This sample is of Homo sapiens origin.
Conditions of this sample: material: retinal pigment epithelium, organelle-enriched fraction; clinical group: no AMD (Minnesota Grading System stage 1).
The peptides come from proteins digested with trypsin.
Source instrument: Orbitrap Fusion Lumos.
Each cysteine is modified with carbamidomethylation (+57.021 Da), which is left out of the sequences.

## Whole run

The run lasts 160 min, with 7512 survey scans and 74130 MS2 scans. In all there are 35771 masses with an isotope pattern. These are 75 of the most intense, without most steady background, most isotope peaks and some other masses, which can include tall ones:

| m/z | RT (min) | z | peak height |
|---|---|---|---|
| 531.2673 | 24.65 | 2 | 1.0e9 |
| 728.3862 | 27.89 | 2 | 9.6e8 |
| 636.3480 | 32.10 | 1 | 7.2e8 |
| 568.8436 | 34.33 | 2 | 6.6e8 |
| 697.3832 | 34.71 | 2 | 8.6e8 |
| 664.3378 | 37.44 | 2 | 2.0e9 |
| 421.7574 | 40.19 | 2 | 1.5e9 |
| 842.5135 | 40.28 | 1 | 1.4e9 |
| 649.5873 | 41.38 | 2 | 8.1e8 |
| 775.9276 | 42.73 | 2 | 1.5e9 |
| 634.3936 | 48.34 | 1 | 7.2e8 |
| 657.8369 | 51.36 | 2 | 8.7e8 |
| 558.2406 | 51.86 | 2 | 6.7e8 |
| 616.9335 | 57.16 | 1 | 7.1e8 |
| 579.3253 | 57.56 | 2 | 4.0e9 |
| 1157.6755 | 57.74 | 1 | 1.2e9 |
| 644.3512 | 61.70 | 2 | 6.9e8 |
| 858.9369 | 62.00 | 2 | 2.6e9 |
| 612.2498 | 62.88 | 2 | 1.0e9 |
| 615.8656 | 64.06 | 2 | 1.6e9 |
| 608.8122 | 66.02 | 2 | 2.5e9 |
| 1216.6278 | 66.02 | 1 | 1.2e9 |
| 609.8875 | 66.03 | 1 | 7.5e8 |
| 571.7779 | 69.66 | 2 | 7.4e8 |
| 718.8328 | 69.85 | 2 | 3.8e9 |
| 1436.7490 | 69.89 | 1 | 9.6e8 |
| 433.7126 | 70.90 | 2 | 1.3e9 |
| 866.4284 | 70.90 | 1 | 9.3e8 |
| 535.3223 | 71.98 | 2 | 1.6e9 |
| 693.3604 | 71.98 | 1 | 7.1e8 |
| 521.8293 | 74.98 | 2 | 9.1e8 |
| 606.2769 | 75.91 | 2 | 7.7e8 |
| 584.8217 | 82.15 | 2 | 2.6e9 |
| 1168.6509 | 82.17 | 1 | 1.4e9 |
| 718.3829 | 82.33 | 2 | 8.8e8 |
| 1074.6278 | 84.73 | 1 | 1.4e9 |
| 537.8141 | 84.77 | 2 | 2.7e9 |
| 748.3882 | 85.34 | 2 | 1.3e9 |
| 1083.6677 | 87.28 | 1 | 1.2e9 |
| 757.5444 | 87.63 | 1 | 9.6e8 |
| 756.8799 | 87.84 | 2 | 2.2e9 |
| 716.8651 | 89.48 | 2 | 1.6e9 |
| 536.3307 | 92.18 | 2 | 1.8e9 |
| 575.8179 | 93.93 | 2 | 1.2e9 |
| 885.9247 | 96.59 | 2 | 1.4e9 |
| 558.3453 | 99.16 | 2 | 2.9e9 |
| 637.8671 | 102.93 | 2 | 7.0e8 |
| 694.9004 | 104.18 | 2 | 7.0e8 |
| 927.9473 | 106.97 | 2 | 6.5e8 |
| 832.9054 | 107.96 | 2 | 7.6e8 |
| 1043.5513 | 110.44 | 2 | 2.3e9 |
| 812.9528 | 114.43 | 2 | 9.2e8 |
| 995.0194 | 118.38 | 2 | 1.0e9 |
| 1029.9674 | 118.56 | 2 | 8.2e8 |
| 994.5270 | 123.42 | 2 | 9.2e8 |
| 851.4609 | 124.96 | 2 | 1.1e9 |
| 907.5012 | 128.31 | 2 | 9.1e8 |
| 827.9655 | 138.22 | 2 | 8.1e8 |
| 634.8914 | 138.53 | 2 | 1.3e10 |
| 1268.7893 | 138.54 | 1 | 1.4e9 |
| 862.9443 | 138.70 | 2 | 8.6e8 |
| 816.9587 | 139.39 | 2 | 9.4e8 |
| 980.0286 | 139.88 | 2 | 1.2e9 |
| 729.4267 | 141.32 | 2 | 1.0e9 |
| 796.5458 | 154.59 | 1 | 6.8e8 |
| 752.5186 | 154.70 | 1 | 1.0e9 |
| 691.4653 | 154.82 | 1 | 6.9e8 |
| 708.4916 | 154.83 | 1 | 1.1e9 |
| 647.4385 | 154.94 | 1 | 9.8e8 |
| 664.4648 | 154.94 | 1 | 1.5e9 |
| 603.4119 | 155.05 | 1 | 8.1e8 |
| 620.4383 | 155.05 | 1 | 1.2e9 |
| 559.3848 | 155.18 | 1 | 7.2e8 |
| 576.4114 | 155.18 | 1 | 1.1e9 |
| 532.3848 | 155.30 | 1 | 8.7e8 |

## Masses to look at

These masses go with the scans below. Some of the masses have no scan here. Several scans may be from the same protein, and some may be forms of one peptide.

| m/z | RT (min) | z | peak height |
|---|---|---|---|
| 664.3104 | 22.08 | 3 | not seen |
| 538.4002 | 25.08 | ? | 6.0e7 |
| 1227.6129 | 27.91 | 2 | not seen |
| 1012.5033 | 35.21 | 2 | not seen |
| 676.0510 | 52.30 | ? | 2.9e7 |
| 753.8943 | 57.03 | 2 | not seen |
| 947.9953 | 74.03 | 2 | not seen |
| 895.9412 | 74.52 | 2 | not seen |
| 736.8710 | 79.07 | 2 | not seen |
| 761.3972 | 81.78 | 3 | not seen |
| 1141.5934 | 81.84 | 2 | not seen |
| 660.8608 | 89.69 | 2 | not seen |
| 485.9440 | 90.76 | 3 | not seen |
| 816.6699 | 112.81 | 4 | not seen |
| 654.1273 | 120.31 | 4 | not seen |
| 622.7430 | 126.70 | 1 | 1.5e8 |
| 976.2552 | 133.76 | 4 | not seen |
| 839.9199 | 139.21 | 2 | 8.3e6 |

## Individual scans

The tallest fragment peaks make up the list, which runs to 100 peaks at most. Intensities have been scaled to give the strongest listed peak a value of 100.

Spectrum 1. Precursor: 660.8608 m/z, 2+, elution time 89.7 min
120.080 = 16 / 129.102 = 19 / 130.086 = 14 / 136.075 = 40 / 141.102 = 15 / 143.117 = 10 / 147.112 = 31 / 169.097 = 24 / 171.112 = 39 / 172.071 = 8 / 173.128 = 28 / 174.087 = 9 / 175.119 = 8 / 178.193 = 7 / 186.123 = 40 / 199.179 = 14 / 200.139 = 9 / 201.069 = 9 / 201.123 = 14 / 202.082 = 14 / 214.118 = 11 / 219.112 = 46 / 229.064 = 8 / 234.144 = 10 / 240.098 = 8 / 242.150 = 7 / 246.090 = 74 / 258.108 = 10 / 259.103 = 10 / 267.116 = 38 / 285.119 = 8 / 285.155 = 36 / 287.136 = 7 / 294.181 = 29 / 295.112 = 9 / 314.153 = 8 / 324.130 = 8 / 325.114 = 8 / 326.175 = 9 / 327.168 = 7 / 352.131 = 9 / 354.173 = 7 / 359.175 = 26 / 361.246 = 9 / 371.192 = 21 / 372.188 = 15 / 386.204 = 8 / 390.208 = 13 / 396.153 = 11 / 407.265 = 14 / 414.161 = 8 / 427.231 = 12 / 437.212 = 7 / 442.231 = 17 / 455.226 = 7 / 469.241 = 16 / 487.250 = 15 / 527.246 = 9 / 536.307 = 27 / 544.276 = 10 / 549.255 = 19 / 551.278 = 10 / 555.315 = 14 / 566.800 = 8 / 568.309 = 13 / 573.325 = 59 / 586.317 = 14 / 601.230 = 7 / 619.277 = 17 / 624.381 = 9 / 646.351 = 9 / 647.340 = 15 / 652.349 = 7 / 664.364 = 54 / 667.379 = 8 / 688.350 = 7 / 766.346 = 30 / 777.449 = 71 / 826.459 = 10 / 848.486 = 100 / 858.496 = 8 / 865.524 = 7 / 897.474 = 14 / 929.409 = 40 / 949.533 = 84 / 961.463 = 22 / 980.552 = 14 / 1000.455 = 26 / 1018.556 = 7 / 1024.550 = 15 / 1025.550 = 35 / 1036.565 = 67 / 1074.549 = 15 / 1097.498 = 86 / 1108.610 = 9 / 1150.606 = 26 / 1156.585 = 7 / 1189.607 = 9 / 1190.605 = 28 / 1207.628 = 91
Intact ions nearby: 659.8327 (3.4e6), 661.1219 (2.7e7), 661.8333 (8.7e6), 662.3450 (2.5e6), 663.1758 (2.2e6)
Proposed sequence: GLELERSELFK 35%; or something else 65%
Fragment ions: 120.08 [F immonium]; 129.10 [y1-H2O]; 130.09 [y1-NH3]; 143.12 [a2]; 147.11 [y1]; 171.11 [b2]; 294.18 [y2]; 407.27 [y3]; 536.31 [y4]; 566.80 [y9-H2O++]; 652.35 [precursor-NH3++]; 1150.61 [y9]

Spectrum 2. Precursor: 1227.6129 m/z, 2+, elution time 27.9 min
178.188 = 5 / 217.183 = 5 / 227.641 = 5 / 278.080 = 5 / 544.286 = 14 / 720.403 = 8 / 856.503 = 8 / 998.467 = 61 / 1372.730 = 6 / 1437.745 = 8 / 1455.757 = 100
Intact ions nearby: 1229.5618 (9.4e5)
Proposed sequence: unknown

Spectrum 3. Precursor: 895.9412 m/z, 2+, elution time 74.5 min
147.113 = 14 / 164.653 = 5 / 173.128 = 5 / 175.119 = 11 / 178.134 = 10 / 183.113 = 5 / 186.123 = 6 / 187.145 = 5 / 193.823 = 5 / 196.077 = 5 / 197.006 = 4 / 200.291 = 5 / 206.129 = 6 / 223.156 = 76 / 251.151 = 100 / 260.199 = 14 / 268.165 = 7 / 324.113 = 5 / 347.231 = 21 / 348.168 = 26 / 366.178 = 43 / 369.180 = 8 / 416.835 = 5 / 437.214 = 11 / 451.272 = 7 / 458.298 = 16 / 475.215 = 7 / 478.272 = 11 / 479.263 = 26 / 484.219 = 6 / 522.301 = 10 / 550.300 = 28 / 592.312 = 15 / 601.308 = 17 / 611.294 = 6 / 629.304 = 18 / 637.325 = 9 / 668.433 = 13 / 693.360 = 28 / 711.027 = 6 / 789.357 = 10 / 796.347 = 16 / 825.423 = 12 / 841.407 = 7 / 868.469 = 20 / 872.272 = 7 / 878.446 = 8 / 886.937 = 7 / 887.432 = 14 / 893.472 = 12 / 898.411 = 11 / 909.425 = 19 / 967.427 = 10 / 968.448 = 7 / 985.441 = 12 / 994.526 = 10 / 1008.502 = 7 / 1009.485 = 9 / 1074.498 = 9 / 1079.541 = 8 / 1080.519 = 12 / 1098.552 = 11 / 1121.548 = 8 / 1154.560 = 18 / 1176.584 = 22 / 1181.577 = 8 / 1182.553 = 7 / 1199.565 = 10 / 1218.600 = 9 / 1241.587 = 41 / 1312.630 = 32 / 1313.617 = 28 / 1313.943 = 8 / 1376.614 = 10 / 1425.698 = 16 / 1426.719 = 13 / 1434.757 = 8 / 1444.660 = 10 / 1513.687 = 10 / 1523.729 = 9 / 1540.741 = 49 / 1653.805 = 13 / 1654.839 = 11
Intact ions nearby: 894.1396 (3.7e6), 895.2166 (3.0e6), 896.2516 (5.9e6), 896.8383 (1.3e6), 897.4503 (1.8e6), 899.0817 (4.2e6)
Proposed sequence: HLDLASCTSITNMSLK 99%
Fragment ions: 147.11 [y1]; 223.16 [a2]; 251.15 [b2]; 260.20 [y2]; 347.23 [y3]; 348.17 [b3-H2O]; 366.18 [b3]; 478.27 [y4]; 479.26 [b4]; 484.22 [b9-H2O++]; 522.30 [a5]; 550.30 [b5]; 592.31 [y5]; 637.33 [b6]; 693.36 [y6]; 886.94 [precursor-H2O++]; 887.43 [precursor-NH3++]; 893.47 [y8]; 898.41 [b8]; 967.43 [b9-H2O]; 985.44 [b9]; 994.53 [y9]; 1080.52 [b10-H2O]; 1154.56 [y10]; 1181.58 [b11-H2O]; 1199.57 [b11]; 1241.59 [y11]; 1312.63 [y12]; 1313.62 [b12]; 1425.70 [y13]; 1444.66 [b13]; 1513.69 [b14-H2O]; 1523.73 [y14-NH3]; 1540.74 [y14]; 1653.81 [y15]

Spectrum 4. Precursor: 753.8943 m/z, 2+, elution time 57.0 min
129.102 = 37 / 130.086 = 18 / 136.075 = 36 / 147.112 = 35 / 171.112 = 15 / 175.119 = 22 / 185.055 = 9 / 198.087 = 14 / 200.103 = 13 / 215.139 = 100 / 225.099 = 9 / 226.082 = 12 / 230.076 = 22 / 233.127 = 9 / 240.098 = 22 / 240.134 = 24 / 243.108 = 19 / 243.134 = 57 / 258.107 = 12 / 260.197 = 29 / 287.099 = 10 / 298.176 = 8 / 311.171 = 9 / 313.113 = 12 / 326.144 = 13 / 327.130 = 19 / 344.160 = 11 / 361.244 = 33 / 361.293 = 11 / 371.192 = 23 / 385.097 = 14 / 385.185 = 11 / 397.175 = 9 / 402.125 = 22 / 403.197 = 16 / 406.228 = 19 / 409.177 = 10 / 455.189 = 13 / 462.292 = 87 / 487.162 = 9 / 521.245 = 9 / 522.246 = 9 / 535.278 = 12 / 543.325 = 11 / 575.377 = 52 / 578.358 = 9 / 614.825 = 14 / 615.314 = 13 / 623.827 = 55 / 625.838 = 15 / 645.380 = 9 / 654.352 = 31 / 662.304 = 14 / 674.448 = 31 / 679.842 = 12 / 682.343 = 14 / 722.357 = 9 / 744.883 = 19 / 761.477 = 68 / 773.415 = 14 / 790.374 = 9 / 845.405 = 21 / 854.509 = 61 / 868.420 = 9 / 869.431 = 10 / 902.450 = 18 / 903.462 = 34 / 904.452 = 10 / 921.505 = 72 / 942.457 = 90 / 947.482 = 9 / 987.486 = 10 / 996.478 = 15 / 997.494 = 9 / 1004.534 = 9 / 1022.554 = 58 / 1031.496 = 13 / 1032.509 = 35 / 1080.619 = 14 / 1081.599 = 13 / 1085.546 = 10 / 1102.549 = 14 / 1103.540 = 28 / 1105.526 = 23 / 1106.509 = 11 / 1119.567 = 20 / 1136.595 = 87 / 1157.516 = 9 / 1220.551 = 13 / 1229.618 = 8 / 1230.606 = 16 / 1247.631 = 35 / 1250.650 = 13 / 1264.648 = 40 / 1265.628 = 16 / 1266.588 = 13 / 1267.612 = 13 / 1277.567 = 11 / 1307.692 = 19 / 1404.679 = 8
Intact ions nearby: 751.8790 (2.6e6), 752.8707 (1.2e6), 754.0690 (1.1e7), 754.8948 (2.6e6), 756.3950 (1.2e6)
Proposed sequence: LEQNTCSVITTLK 99%
Fragment ions: 129.10 [y1-H2O]; 130.09 [y1-NH3]; 147.11 [y1]; 215.14 [a2]; 240.10 [EQ-H2O internal]; 243.11 [QN internal]; 243.13 [b2]; 258.11 [EQ internal]; 260.20 [y2]; 361.24 [y3]; 371.19 [b3]; 462.29 [y4]; 575.38 [y5]; 623.83 [y11-H2O++]; 674.45 [y6]; 744.88 [precursor-H2O++]; 761.48 [y7]; 921.51 [y8]; 1004.53 [y9-H2O]; 1022.55 [y9]; 1119.57 [y10-NH3]; 1136.60 [y10]; 1247.63 [y11-NH3]; 1264.65 [y11]
Apparently also in the isolation window: DNGDYPYFETSAK, 2+, precursor 753.82. Ions: 230.08 [b2]; 287.10 [b3]; 402.13 [b4]; 406.23 [y4]; 682.34 [y6]; 845.41 [y7]; 942.46 [y8]; 1105.53 [y9]; 1220.55 [y10]; 1277.57 [y11]

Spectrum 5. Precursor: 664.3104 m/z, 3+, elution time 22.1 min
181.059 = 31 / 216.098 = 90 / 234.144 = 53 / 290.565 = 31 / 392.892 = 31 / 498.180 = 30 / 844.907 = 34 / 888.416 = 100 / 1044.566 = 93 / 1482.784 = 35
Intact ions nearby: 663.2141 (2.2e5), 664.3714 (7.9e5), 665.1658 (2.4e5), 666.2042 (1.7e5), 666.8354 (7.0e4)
Proposed sequence: SQSEEQEEPAKTDQAVSK 60%; or something else 40%
Fragment ions: 216.10 [b2]; 234.14 [y2]; 844.91 [y15++]; 888.42 [y16++]; 1044.57 [y10]

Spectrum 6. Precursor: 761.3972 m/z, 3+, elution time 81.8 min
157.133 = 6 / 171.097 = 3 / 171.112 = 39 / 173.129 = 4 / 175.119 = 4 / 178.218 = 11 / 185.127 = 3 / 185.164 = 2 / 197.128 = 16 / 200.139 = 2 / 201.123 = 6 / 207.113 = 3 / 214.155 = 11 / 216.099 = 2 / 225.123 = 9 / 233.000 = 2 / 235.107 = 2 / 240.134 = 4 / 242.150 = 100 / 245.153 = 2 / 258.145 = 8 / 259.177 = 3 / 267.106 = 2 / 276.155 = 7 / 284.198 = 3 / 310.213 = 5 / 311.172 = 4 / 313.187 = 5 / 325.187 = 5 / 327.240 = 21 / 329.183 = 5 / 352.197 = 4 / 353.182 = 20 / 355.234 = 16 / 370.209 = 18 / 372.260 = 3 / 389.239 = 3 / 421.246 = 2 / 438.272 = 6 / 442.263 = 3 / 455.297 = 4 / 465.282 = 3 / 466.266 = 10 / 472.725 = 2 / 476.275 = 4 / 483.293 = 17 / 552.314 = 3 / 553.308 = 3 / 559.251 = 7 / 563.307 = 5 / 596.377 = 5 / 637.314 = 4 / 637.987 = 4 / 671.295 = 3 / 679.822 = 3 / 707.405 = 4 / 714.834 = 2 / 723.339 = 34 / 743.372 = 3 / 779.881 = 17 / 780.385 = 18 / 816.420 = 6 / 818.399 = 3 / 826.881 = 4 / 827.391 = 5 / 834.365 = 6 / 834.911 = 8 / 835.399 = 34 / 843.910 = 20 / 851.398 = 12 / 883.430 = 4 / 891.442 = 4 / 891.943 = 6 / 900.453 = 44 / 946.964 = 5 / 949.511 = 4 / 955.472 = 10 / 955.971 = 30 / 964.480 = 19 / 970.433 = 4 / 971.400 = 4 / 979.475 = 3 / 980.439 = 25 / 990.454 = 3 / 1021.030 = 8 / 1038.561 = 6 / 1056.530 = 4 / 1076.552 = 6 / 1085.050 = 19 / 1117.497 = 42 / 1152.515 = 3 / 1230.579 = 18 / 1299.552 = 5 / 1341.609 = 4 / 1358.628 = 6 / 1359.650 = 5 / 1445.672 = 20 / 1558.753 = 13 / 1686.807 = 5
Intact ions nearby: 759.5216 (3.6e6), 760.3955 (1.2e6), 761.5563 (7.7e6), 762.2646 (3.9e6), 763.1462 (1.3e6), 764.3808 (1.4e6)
Proposed sequence: IGALQLQLSQLHEQCSSLEK 99%
Fragment ions: 157.13 [AL-CO internal]; 171.11 [b2]; 173.13 [LS-CO internal]; 185.13 [AL internal]; 201.12 [LS internal]; 214.16 [a3]; 216.10 [SQ internal]; 242.15 [b3]; 258.15 [y2-H2O]; 267.11 [HE internal]; 276.16 [y2]; 311.17 [QLS-H2O internal]; 313.19 [ALQ internal]; 327.24 [a4]; 329.18 [QLS internal]; 355.23 [b4]; 370.21 [QLQ internal]; 389.24 [y3]; 442.26 [LQLS internal]; 455.30 [a5]; 465.28 [b5-H2O]; 466.27 [b5-NH3]; 476.28 [y4]; 483.29 [b5]; 559.25 [y9++]; 563.31 [y5]; 596.38 [b6]; 679.82 [y11++]; 707.41 [b7-NH3]; 714.83 [y12-NH3++]; 723.34 [y6]; 779.88 [y13++]; 780.39 [y13++ isotope]; 834.37 [y7-NH3]; 834.91 [y14-H2O++]; 835.40 [y14-NH3++]; 843.91 [y14++]; 851.40 [y7]; 891.44 [y15-H2O++]; 891.94 [y15-NH3++]; 900.45 [y15++]; 955.47 [y16-H2O++]; 955.97 [y16-NH3++]; 964.48 [y16++]; 980.44 [y8]; 1021.03 [y17++]; 1056.53 [y18++]; 1076.55 [y19-NH3++]; 1085.05 [y19++]; 1117.50 [y9]; 1230.58 [y10]; 1341.61 [y11-NH3]; 1358.63 [y11]; 1445.67 [y12]; 1558.75 [y13]; 1686.81 [y14]

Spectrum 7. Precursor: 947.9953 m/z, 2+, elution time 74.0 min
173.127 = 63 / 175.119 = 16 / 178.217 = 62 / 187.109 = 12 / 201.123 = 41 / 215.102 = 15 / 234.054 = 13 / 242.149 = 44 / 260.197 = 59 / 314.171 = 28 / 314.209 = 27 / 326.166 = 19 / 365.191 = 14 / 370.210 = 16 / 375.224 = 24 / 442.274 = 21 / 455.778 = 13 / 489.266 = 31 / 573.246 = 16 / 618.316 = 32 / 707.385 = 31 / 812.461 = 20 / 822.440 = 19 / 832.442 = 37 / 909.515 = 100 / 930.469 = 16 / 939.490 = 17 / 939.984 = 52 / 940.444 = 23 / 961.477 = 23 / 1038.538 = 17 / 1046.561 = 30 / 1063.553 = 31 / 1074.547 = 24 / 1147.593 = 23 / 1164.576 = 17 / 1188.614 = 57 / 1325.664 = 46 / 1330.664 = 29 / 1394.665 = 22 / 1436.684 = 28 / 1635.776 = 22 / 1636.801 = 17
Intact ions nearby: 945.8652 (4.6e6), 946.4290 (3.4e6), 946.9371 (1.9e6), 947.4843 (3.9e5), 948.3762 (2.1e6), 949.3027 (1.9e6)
Proposed sequence: SIIQQHNLETLENDIK 99%
Fragment ions: 173.13 [a2]; 201.12 [b2]; 242.15 [IQ internal]; 260.20 [y2]; 314.21 [b3]; 365.19 [HNL internal]; 370.21 [IQQ internal]; 375.22 [y3]; 442.27 [b4]; 489.27 [y4]; 618.32 [y5]; 707.39 [b6]; 832.44 [y7]; 939.49 [precursor-NH3++]; 961.48 [y8]; 1063.55 [b9]; 1147.59 [b10-NH3]; 1188.61 [y10]; 1325.66 [y11]; 1436.68 [y12-NH3]; 1635.78 [b14]

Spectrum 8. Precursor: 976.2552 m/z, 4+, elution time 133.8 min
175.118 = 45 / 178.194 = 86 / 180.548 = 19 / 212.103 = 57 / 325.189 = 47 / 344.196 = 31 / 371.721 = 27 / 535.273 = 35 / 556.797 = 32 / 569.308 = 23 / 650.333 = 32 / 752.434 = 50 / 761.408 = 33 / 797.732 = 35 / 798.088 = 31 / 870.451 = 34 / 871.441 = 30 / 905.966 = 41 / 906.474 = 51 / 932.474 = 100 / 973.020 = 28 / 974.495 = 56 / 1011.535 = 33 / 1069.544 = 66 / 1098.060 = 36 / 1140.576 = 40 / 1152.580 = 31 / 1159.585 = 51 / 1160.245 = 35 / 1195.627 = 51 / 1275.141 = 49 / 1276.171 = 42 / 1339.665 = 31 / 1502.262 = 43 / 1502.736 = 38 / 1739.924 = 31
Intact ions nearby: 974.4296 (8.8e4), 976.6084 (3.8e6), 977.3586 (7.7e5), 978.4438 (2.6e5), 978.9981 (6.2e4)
Proposed sequence: DAIKPNLMQTLEGTPVFVHAGPFANIAHGNSSIIADR 90%
Fragment ions: 175.12 [y1]; 212.10 [PN internal]; 325.19 [PNL internal]; 344.20 [PVF internal]; 535.27 [y10++]; 556.80 [b10++]; 752.43 [b7]; 761.41 [y7]; 870.45 [y17++]; 905.97 [y18++]; 906.47 [y18++ isotope]; 932.47 [y9]; 974.50 [y19++]; 1011.54 [b9]; 1069.54 [y10]; 1140.58 [y11]; 1195.63 [y23++]

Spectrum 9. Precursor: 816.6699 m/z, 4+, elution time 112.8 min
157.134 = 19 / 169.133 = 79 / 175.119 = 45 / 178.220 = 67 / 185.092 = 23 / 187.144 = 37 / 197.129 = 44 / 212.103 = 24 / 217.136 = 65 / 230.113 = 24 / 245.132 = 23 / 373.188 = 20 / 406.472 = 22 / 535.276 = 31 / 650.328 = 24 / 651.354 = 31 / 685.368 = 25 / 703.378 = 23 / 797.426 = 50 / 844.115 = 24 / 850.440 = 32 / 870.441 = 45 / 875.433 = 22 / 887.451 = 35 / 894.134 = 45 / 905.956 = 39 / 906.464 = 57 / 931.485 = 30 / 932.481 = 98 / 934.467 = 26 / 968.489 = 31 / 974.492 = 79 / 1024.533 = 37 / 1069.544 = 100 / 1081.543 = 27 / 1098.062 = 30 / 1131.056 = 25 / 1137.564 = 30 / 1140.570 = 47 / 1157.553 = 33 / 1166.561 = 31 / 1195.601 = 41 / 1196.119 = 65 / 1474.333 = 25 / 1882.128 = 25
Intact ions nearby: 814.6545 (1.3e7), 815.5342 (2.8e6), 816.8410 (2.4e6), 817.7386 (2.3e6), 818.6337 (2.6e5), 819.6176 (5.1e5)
Relative to scan 8, this peptide measures about 638.34 Da lighter. The peaks in common include scan 8's y9, y10, y10++, y11, y17++, y18++, y19++ and y23++. Moved by the same mass: scan 8's b9 to 373.19 (b3 here).
Proposed sequence: LMQTLEGTPVFVHAGPFANIAHGNSSIIADR 90%
Fragment ions: 169.13 [PV-CO internal]; 175.12 [y1]; 197.13 [PV internal]; 212.10 [QT-H2O internal]; 217.14 [a2]; 230.11 [QT internal]; 245.13 [b2]; 373.19 [b3]; 535.28 [y10++]; 797.43 [y23+++]; 870.44 [y17++]; 905.96 [y18++]; 906.46 [y18++ isotope]; 932.48 [y9]; 968.49 [b28+++]; 974.49 [y19++]; 1069.54 [y10]; 1098.06 [b21++]; 1140.57 [y11]; 1195.60 [y23++]

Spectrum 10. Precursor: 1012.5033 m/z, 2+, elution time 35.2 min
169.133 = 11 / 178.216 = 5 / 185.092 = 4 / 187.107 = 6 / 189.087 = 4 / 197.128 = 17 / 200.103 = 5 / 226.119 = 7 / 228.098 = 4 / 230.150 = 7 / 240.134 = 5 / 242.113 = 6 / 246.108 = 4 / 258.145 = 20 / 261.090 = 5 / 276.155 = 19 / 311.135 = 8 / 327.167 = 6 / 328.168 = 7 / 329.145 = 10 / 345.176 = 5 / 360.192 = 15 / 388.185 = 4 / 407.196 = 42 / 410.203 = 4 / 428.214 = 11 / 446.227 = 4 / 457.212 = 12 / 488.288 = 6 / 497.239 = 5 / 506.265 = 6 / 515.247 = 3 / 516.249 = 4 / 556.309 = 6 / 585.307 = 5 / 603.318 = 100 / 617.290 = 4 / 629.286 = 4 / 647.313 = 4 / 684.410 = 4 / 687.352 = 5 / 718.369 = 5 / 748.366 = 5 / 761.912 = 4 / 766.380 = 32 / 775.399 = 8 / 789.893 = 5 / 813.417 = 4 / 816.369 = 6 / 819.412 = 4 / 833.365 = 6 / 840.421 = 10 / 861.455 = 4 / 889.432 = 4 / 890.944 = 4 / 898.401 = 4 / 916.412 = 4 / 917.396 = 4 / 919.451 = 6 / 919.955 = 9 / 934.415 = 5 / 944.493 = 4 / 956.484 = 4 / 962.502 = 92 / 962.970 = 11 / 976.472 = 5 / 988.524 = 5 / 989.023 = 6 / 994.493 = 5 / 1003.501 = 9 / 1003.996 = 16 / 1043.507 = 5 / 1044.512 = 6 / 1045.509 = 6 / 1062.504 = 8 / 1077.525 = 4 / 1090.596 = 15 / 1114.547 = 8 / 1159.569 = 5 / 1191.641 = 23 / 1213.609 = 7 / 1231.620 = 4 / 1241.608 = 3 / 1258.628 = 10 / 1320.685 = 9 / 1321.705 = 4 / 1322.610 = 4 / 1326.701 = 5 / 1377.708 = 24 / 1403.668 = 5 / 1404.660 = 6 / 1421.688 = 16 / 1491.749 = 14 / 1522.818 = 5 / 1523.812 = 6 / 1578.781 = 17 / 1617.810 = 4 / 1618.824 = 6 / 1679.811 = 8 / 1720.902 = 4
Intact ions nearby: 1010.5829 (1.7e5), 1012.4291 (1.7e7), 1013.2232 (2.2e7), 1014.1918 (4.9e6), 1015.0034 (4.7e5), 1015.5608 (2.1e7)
Proposed sequence: VSGTTSNGETKPVYPVMEK 99%
Fragment ions: 169.13 [PV-CO internal]; 187.11 [b2]; 197.13 [PV internal]; 226.12 [b3-H2O]; 228.10 [SGT-H2O internal]; 230.15 [TK internal]; 246.11 [SGT internal]; 258.15 [y2-H2O]; 261.09 [ME internal]; 276.16 [y2]; 327.17 [b4-H2O]; 328.17 [PVM internal]; 345.18 [b4]; 360.19 [PVY internal]; 407.20 [y3]; 428.21 [b5-H2O]; 446.23 [b5]; 457.21 [PVME internal]; 488.29 [KPVY internal]; 506.27 [y4]; 515.25 [b6-H2O]; 556.31 [PVYPV internal]; 585.31 [y5-H2O]; 603.32 [y5]; 629.29 [b7-H2O]; 687.35 [PVYPVM internal]; 748.37 [y6-H2O]; 766.38 [y6]; 789.89 [y14++]; 833.37 [b9]; 840.42 [y15++]; 890.94 [y16++]; 919.45 [y17++]; 919.96 [y17++ isotope]; 934.42 [b10]; 944.49 [y8-H2O]; 962.50 [y8]; 962.97 [y18++]; 1003.50 [precursor-H2O++]; 1004.00 [precursor-NH3++]; 1062.50 [b11]; 1090.60 [y9]; 1159.57 [b12]; 1191.64 [y10]; 1241.61 [b13-NH3]; 1258.63 [b13]; 1320.69 [y11]; 1377.71 [y12]; 1403.67 [b14-H2O]; 1404.66 [b14-NH3]; 1421.69 [b14]; 1491.75 [y13]; 1578.78 [y14]; 1617.81 [b16]; 1618.82 [b16 isotope]
Apparently also in the isolation window: STAQQELDGKPASPTPVIVASHTANKEEK, 3+, precursor 1011.85. Ions: 189.09 [b2]; 388.19 [b4]; 718.37 [y6]; 956.48 [y8]; 1043.51 [y9]; 1114.55 [y10]; 1213.61 [y11]; 1326.70 [y12]; 1522.82 [y14]

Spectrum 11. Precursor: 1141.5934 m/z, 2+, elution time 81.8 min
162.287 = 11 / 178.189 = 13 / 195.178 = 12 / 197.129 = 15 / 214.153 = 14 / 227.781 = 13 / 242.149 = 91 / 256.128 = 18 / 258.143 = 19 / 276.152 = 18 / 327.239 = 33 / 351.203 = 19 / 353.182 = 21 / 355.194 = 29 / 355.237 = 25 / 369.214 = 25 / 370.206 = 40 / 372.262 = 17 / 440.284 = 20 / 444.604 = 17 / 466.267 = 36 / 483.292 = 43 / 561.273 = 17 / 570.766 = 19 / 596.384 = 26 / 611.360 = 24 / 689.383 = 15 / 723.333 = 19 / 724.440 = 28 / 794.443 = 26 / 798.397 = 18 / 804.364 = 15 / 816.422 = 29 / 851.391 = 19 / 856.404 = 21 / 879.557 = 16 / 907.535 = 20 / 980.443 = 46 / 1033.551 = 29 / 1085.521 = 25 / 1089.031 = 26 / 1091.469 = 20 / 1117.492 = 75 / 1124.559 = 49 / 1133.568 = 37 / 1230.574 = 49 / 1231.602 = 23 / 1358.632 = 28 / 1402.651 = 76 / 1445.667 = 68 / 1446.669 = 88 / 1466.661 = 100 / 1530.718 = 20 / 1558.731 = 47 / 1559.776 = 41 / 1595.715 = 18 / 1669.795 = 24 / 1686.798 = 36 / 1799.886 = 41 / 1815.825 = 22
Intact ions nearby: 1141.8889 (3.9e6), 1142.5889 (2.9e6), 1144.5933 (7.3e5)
Same neutral mass as scan 6, at another charge and at about the same time. The peaks in common include scan 6's y7, y8, y9, y10, y11, y12, y13 and y14.
Proposed sequence: IGALQLQLSQLHEQCSSLEK 99%
Fragment ions: 214.15 [a3]; 242.15 [b3]; 258.14 [y2-H2O]; 276.15 [y2]; 327.24 [a4]; 355.24 [b4]; 370.21 [QLQ internal]; 466.27 [b5-NH3]; 483.29 [b5]; 596.38 [b6]; 723.33 [y6]; 724.44 [b7]; 851.39 [y7]; 907.54 [b9-NH3]; 980.44 [y8]; 1117.49 [y9]; 1230.57 [y10]; 1358.63 [y11]; 1445.67 [y12]; 1446.67 [y12 isotope]; 1558.73 [y13]; 1669.80 [y14-NH3]; 1686.80 [y14]; 1799.89 [y15]

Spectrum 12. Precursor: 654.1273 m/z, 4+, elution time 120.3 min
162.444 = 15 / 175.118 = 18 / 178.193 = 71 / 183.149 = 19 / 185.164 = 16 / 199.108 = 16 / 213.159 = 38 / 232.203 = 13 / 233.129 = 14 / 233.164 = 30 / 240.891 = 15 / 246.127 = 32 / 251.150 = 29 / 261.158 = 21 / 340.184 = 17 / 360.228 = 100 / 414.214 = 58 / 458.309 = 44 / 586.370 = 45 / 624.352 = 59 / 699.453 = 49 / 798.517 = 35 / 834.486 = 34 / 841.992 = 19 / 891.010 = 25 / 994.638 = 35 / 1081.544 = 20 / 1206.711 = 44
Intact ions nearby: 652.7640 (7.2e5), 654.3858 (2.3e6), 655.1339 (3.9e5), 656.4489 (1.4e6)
Proposed sequence: IHYPLPLPYQGKPDPVVLQGIIR 99%
Fragment ions: 175.12 [y1]; 185.16 [VL-CO internal]; 213.16 [VL internal]; 251.15 [b2]; 414.21 [b3]; 458.31 [y4]; 586.37 [y5]; 624.35 [b5]; 699.45 [y6]; 798.52 [y7]; 834.49 [b7]; 841.99 [y15++]; 994.64 [y9]; 1206.71 [y11]

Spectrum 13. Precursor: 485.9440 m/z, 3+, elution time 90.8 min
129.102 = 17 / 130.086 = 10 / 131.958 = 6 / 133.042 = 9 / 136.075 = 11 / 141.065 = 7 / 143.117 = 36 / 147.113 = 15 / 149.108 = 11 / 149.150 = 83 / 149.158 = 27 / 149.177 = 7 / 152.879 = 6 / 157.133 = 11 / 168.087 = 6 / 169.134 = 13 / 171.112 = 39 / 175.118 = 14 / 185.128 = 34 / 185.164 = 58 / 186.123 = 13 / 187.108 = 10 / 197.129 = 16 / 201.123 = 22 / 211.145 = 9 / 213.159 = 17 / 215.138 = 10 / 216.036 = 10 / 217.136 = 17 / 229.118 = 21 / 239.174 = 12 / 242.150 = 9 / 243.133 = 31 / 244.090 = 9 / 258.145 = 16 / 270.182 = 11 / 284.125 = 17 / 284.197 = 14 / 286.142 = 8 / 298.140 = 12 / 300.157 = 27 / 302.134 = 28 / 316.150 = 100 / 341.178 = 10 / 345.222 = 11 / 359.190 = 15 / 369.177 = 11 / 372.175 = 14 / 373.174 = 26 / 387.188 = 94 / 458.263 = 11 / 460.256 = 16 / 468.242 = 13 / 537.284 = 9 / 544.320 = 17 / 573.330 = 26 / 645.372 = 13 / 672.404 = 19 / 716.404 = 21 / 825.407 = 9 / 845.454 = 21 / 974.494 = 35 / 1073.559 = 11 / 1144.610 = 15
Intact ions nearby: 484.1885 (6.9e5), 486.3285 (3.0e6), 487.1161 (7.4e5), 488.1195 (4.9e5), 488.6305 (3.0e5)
Proposed sequence: LVVAVEEAFTHIK 99%
Fragment ions: 129.10 [y1-H2O]; 130.09 [y1-NH3]; 147.11 [y1]; 185.16 [a2]; 213.16 [b2]; 537.28 [y9++]; 645.37 [y5]; 716.40 [y6]; 845.45 [y7]; 974.49 [y8]; 1073.56 [y9]; 1144.61 [y10]

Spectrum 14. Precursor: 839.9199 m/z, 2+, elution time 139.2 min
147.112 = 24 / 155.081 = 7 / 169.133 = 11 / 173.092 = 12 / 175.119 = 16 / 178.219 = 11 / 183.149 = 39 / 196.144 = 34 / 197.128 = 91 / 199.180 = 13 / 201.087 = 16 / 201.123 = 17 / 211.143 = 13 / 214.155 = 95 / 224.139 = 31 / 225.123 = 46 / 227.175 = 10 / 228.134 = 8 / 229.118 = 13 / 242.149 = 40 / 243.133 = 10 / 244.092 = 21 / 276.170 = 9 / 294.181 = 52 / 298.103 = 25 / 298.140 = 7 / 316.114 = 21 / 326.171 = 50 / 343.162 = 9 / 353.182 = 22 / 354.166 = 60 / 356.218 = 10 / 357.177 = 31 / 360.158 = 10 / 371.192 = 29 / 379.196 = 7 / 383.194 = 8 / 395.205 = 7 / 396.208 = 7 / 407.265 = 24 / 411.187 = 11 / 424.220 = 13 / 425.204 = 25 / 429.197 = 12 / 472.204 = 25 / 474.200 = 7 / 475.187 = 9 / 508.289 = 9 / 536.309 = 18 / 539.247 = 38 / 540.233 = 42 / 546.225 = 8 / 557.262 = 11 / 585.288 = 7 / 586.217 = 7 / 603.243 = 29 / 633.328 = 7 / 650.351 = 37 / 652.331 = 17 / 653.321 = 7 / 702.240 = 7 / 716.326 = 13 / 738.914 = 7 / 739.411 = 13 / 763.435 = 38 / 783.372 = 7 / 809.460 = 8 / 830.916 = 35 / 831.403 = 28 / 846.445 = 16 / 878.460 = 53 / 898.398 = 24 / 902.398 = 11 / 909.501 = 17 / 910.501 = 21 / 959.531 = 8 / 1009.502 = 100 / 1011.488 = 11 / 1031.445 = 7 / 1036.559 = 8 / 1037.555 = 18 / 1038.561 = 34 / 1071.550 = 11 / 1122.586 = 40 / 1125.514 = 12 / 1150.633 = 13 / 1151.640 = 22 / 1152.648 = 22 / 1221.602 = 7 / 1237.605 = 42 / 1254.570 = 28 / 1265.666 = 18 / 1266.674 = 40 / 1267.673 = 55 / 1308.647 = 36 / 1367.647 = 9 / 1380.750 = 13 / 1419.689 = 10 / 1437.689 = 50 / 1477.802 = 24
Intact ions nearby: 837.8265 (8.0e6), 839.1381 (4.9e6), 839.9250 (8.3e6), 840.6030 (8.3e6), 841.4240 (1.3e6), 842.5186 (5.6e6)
Proposed sequence: QLEADIMDINEIFK 99%
Fragment ions: 147.11 [y1]; 173.09 [EA-CO internal]; 201.09 [EA internal]; 201.12 [DI-CO internal]; 214.16 [a2]; 224.14 [b2-H2O]; 225.12 [b2-NH3]; 228.13 [IN internal]; 229.12 [DI internal]; 242.15 [b2]; 243.13 [LE internal]; 244.09 [NE internal]; 276.17 [y2-H2O]; 294.18 [y2]; 298.10 [EAD-H2O internal]; 316.11 [EAD internal]; 343.16 [DIN internal]; 353.18 [b3-H2O]; 354.17 [b3-NH3]; 357.18 [INE internal]; 360.16 [DIM internal]; 371.19 [b3]; 407.27 [y3]; 424.22 [b4-H2O]; 425.20 [b4-NH3]; 429.20 [LEAD internal]; 472.20 [DINE internal]; 474.20 [MDIN internal]; 475.19 [DIMD internal]; 536.31 [y4]; 539.25 [b5-H2O]; 540.23 [b5-NH3]; 633.33 [y5-NH3]; 650.35 [y5]; 652.33 [b6-H2O]; 763.44 [y6]; 783.37 [b7-H2O]; 830.92 [precursor-H2O++]; 831.40 [precursor-NH3++]; 878.46 [y7]; 898.40 [b8-H2O]; 1009.50 [y8]; 1011.49 [b9-H2O]; 1122.59 [y9]; 1125.51 [b10-H2O]; 1237.61 [y10]; 1254.57 [b11-H2O]; 1308.65 [y11]; 1367.65 [b12-H2O]; 1419.69 [y12-H2O]; 1437.69 [y12]

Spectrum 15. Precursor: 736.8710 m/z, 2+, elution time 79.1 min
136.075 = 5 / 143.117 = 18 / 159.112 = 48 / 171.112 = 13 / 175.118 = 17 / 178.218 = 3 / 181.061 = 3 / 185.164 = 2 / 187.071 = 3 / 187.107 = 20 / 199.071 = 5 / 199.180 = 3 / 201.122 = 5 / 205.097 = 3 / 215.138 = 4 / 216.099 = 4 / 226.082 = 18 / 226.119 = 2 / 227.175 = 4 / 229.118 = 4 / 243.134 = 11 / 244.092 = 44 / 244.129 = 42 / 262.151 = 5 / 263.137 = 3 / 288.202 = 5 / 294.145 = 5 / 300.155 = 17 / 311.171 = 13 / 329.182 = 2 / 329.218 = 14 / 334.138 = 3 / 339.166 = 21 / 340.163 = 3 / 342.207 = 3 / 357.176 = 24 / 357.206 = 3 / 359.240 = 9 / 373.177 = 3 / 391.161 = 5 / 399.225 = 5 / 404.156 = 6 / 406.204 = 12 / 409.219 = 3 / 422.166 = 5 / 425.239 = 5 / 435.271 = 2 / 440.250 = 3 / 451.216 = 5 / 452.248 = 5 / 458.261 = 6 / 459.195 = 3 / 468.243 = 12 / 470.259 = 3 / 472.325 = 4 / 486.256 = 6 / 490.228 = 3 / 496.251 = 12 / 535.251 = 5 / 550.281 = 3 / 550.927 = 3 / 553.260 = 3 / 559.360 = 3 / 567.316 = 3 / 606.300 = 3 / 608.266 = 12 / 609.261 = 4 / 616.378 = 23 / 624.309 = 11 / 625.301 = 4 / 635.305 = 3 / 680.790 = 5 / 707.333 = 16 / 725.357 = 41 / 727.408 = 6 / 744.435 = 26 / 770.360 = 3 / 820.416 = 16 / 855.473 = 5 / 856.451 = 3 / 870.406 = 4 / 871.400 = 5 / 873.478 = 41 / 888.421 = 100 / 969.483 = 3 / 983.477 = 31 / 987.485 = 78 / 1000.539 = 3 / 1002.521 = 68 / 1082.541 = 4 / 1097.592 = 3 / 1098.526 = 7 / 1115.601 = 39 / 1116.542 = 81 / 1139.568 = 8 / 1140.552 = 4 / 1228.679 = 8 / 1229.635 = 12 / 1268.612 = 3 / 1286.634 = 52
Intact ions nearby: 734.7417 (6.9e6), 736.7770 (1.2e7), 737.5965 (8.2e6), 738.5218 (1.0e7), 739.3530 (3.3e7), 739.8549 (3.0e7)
Proposed sequence: SVGLEVYTQSFSR 99%
Fragment ions: 136.08 [Y immonium]; 143.12 [GL-CO internal]; 159.11 [a2]; 171.11 [GL internal]; 175.12 [y1]; 187.11 [b2]; 201.12 [EV-CO internal]; 215.14 [LE-CO internal]; 216.10 [QS internal]; 226.12 [b3-H2O]; 229.12 [EV internal]; 243.13 [LE internal]; 244.13 [b3]; 262.15 [y2]; 263.14 [VY internal]; 300.16 [GLE internal]; 399.23 [VGLE internal]; 409.22 [y3]; 458.26 [a5]; 468.24 [b5-H2O]; 486.26 [b5]; 496.25 [y4]; 567.32 [b6-H2O]; 606.30 [y5-H2O]; 624.31 [y5]; 635.31 [y11-NH3++]; 725.36 [y6]; 870.41 [y7-H2O]; 871.40 [y7-NH3]; 888.42 [y7]; 969.48 [y8-H2O]; 987.49 [y8]; 1098.53 [y9-H2O]; 1286.63 [y11]
Apparently also in the isolation window: ENLLEEQGSIALR, 2+, precursor 736.39. Ions: 244.09 [b2]; 288.20 [y2]; 357.18 [b3]; 359.24 [y3]; 470.26 [b4]; 472.33 [y4]; 616.38 [y6]; 744.44 [y7]; 873.48 [y8]; 1002.52 [y9]; 1115.60 [y10]

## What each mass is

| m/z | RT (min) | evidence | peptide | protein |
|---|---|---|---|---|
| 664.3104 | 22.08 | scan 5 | SQSEEQEEPAKTDQAVSK (uncertain) | PNPLA8, if the peptide is right |
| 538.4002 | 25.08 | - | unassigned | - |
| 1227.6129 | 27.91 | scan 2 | unassigned | - |
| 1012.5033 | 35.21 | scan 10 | VSGTTSNGETKPVYPVMEK | SLC6A13 |
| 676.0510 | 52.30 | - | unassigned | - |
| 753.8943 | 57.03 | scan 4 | LEQNTCSVITTLK | WDFY1 |
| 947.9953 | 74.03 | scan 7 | SIIQQHNLETLENDIK | PIK3C2A |
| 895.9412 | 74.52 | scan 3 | HLDLASCTSITNMSLK | FBXL20 |
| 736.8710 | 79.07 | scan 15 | SVGLEVYTQSFSR | GPAA1 |
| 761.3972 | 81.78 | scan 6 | IGALQLQLSQLHEQCSSLEK | RUFY1 |
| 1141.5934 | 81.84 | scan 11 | IGALQLQLSQLHEQCSSLEK | RUFY1 |
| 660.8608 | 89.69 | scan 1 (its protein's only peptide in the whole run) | GLELERSELFK (only a guess) | ASH1L, if the peptide is right (rests on one peptide) |
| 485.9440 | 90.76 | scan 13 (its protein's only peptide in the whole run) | LVVAVEEAFTHIK | VANGL2 (rests on one peptide) |
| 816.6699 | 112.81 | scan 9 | LMQTLEGTPVFVHAGPFANIAHGNSSIIADR | MTHFD1 |
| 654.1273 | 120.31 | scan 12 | IHYPLPLPYQGKPDPVVLQGIIR | CCDC61 |
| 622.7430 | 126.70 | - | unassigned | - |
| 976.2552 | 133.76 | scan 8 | DAIKPNLMQTLEGTPVFVHAGPFANIAHGNSSIIADR | MTHFD1 |
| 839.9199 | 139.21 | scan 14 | QLEADIMDINEIFK | STX7 |

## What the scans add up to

- Scans 8 and 9: 2 peptides of C-1-tetrahydrofolate synthase, cytoplasmic (MTHFD1, P11586). These scans cover residues 617-653 of its 935 residues.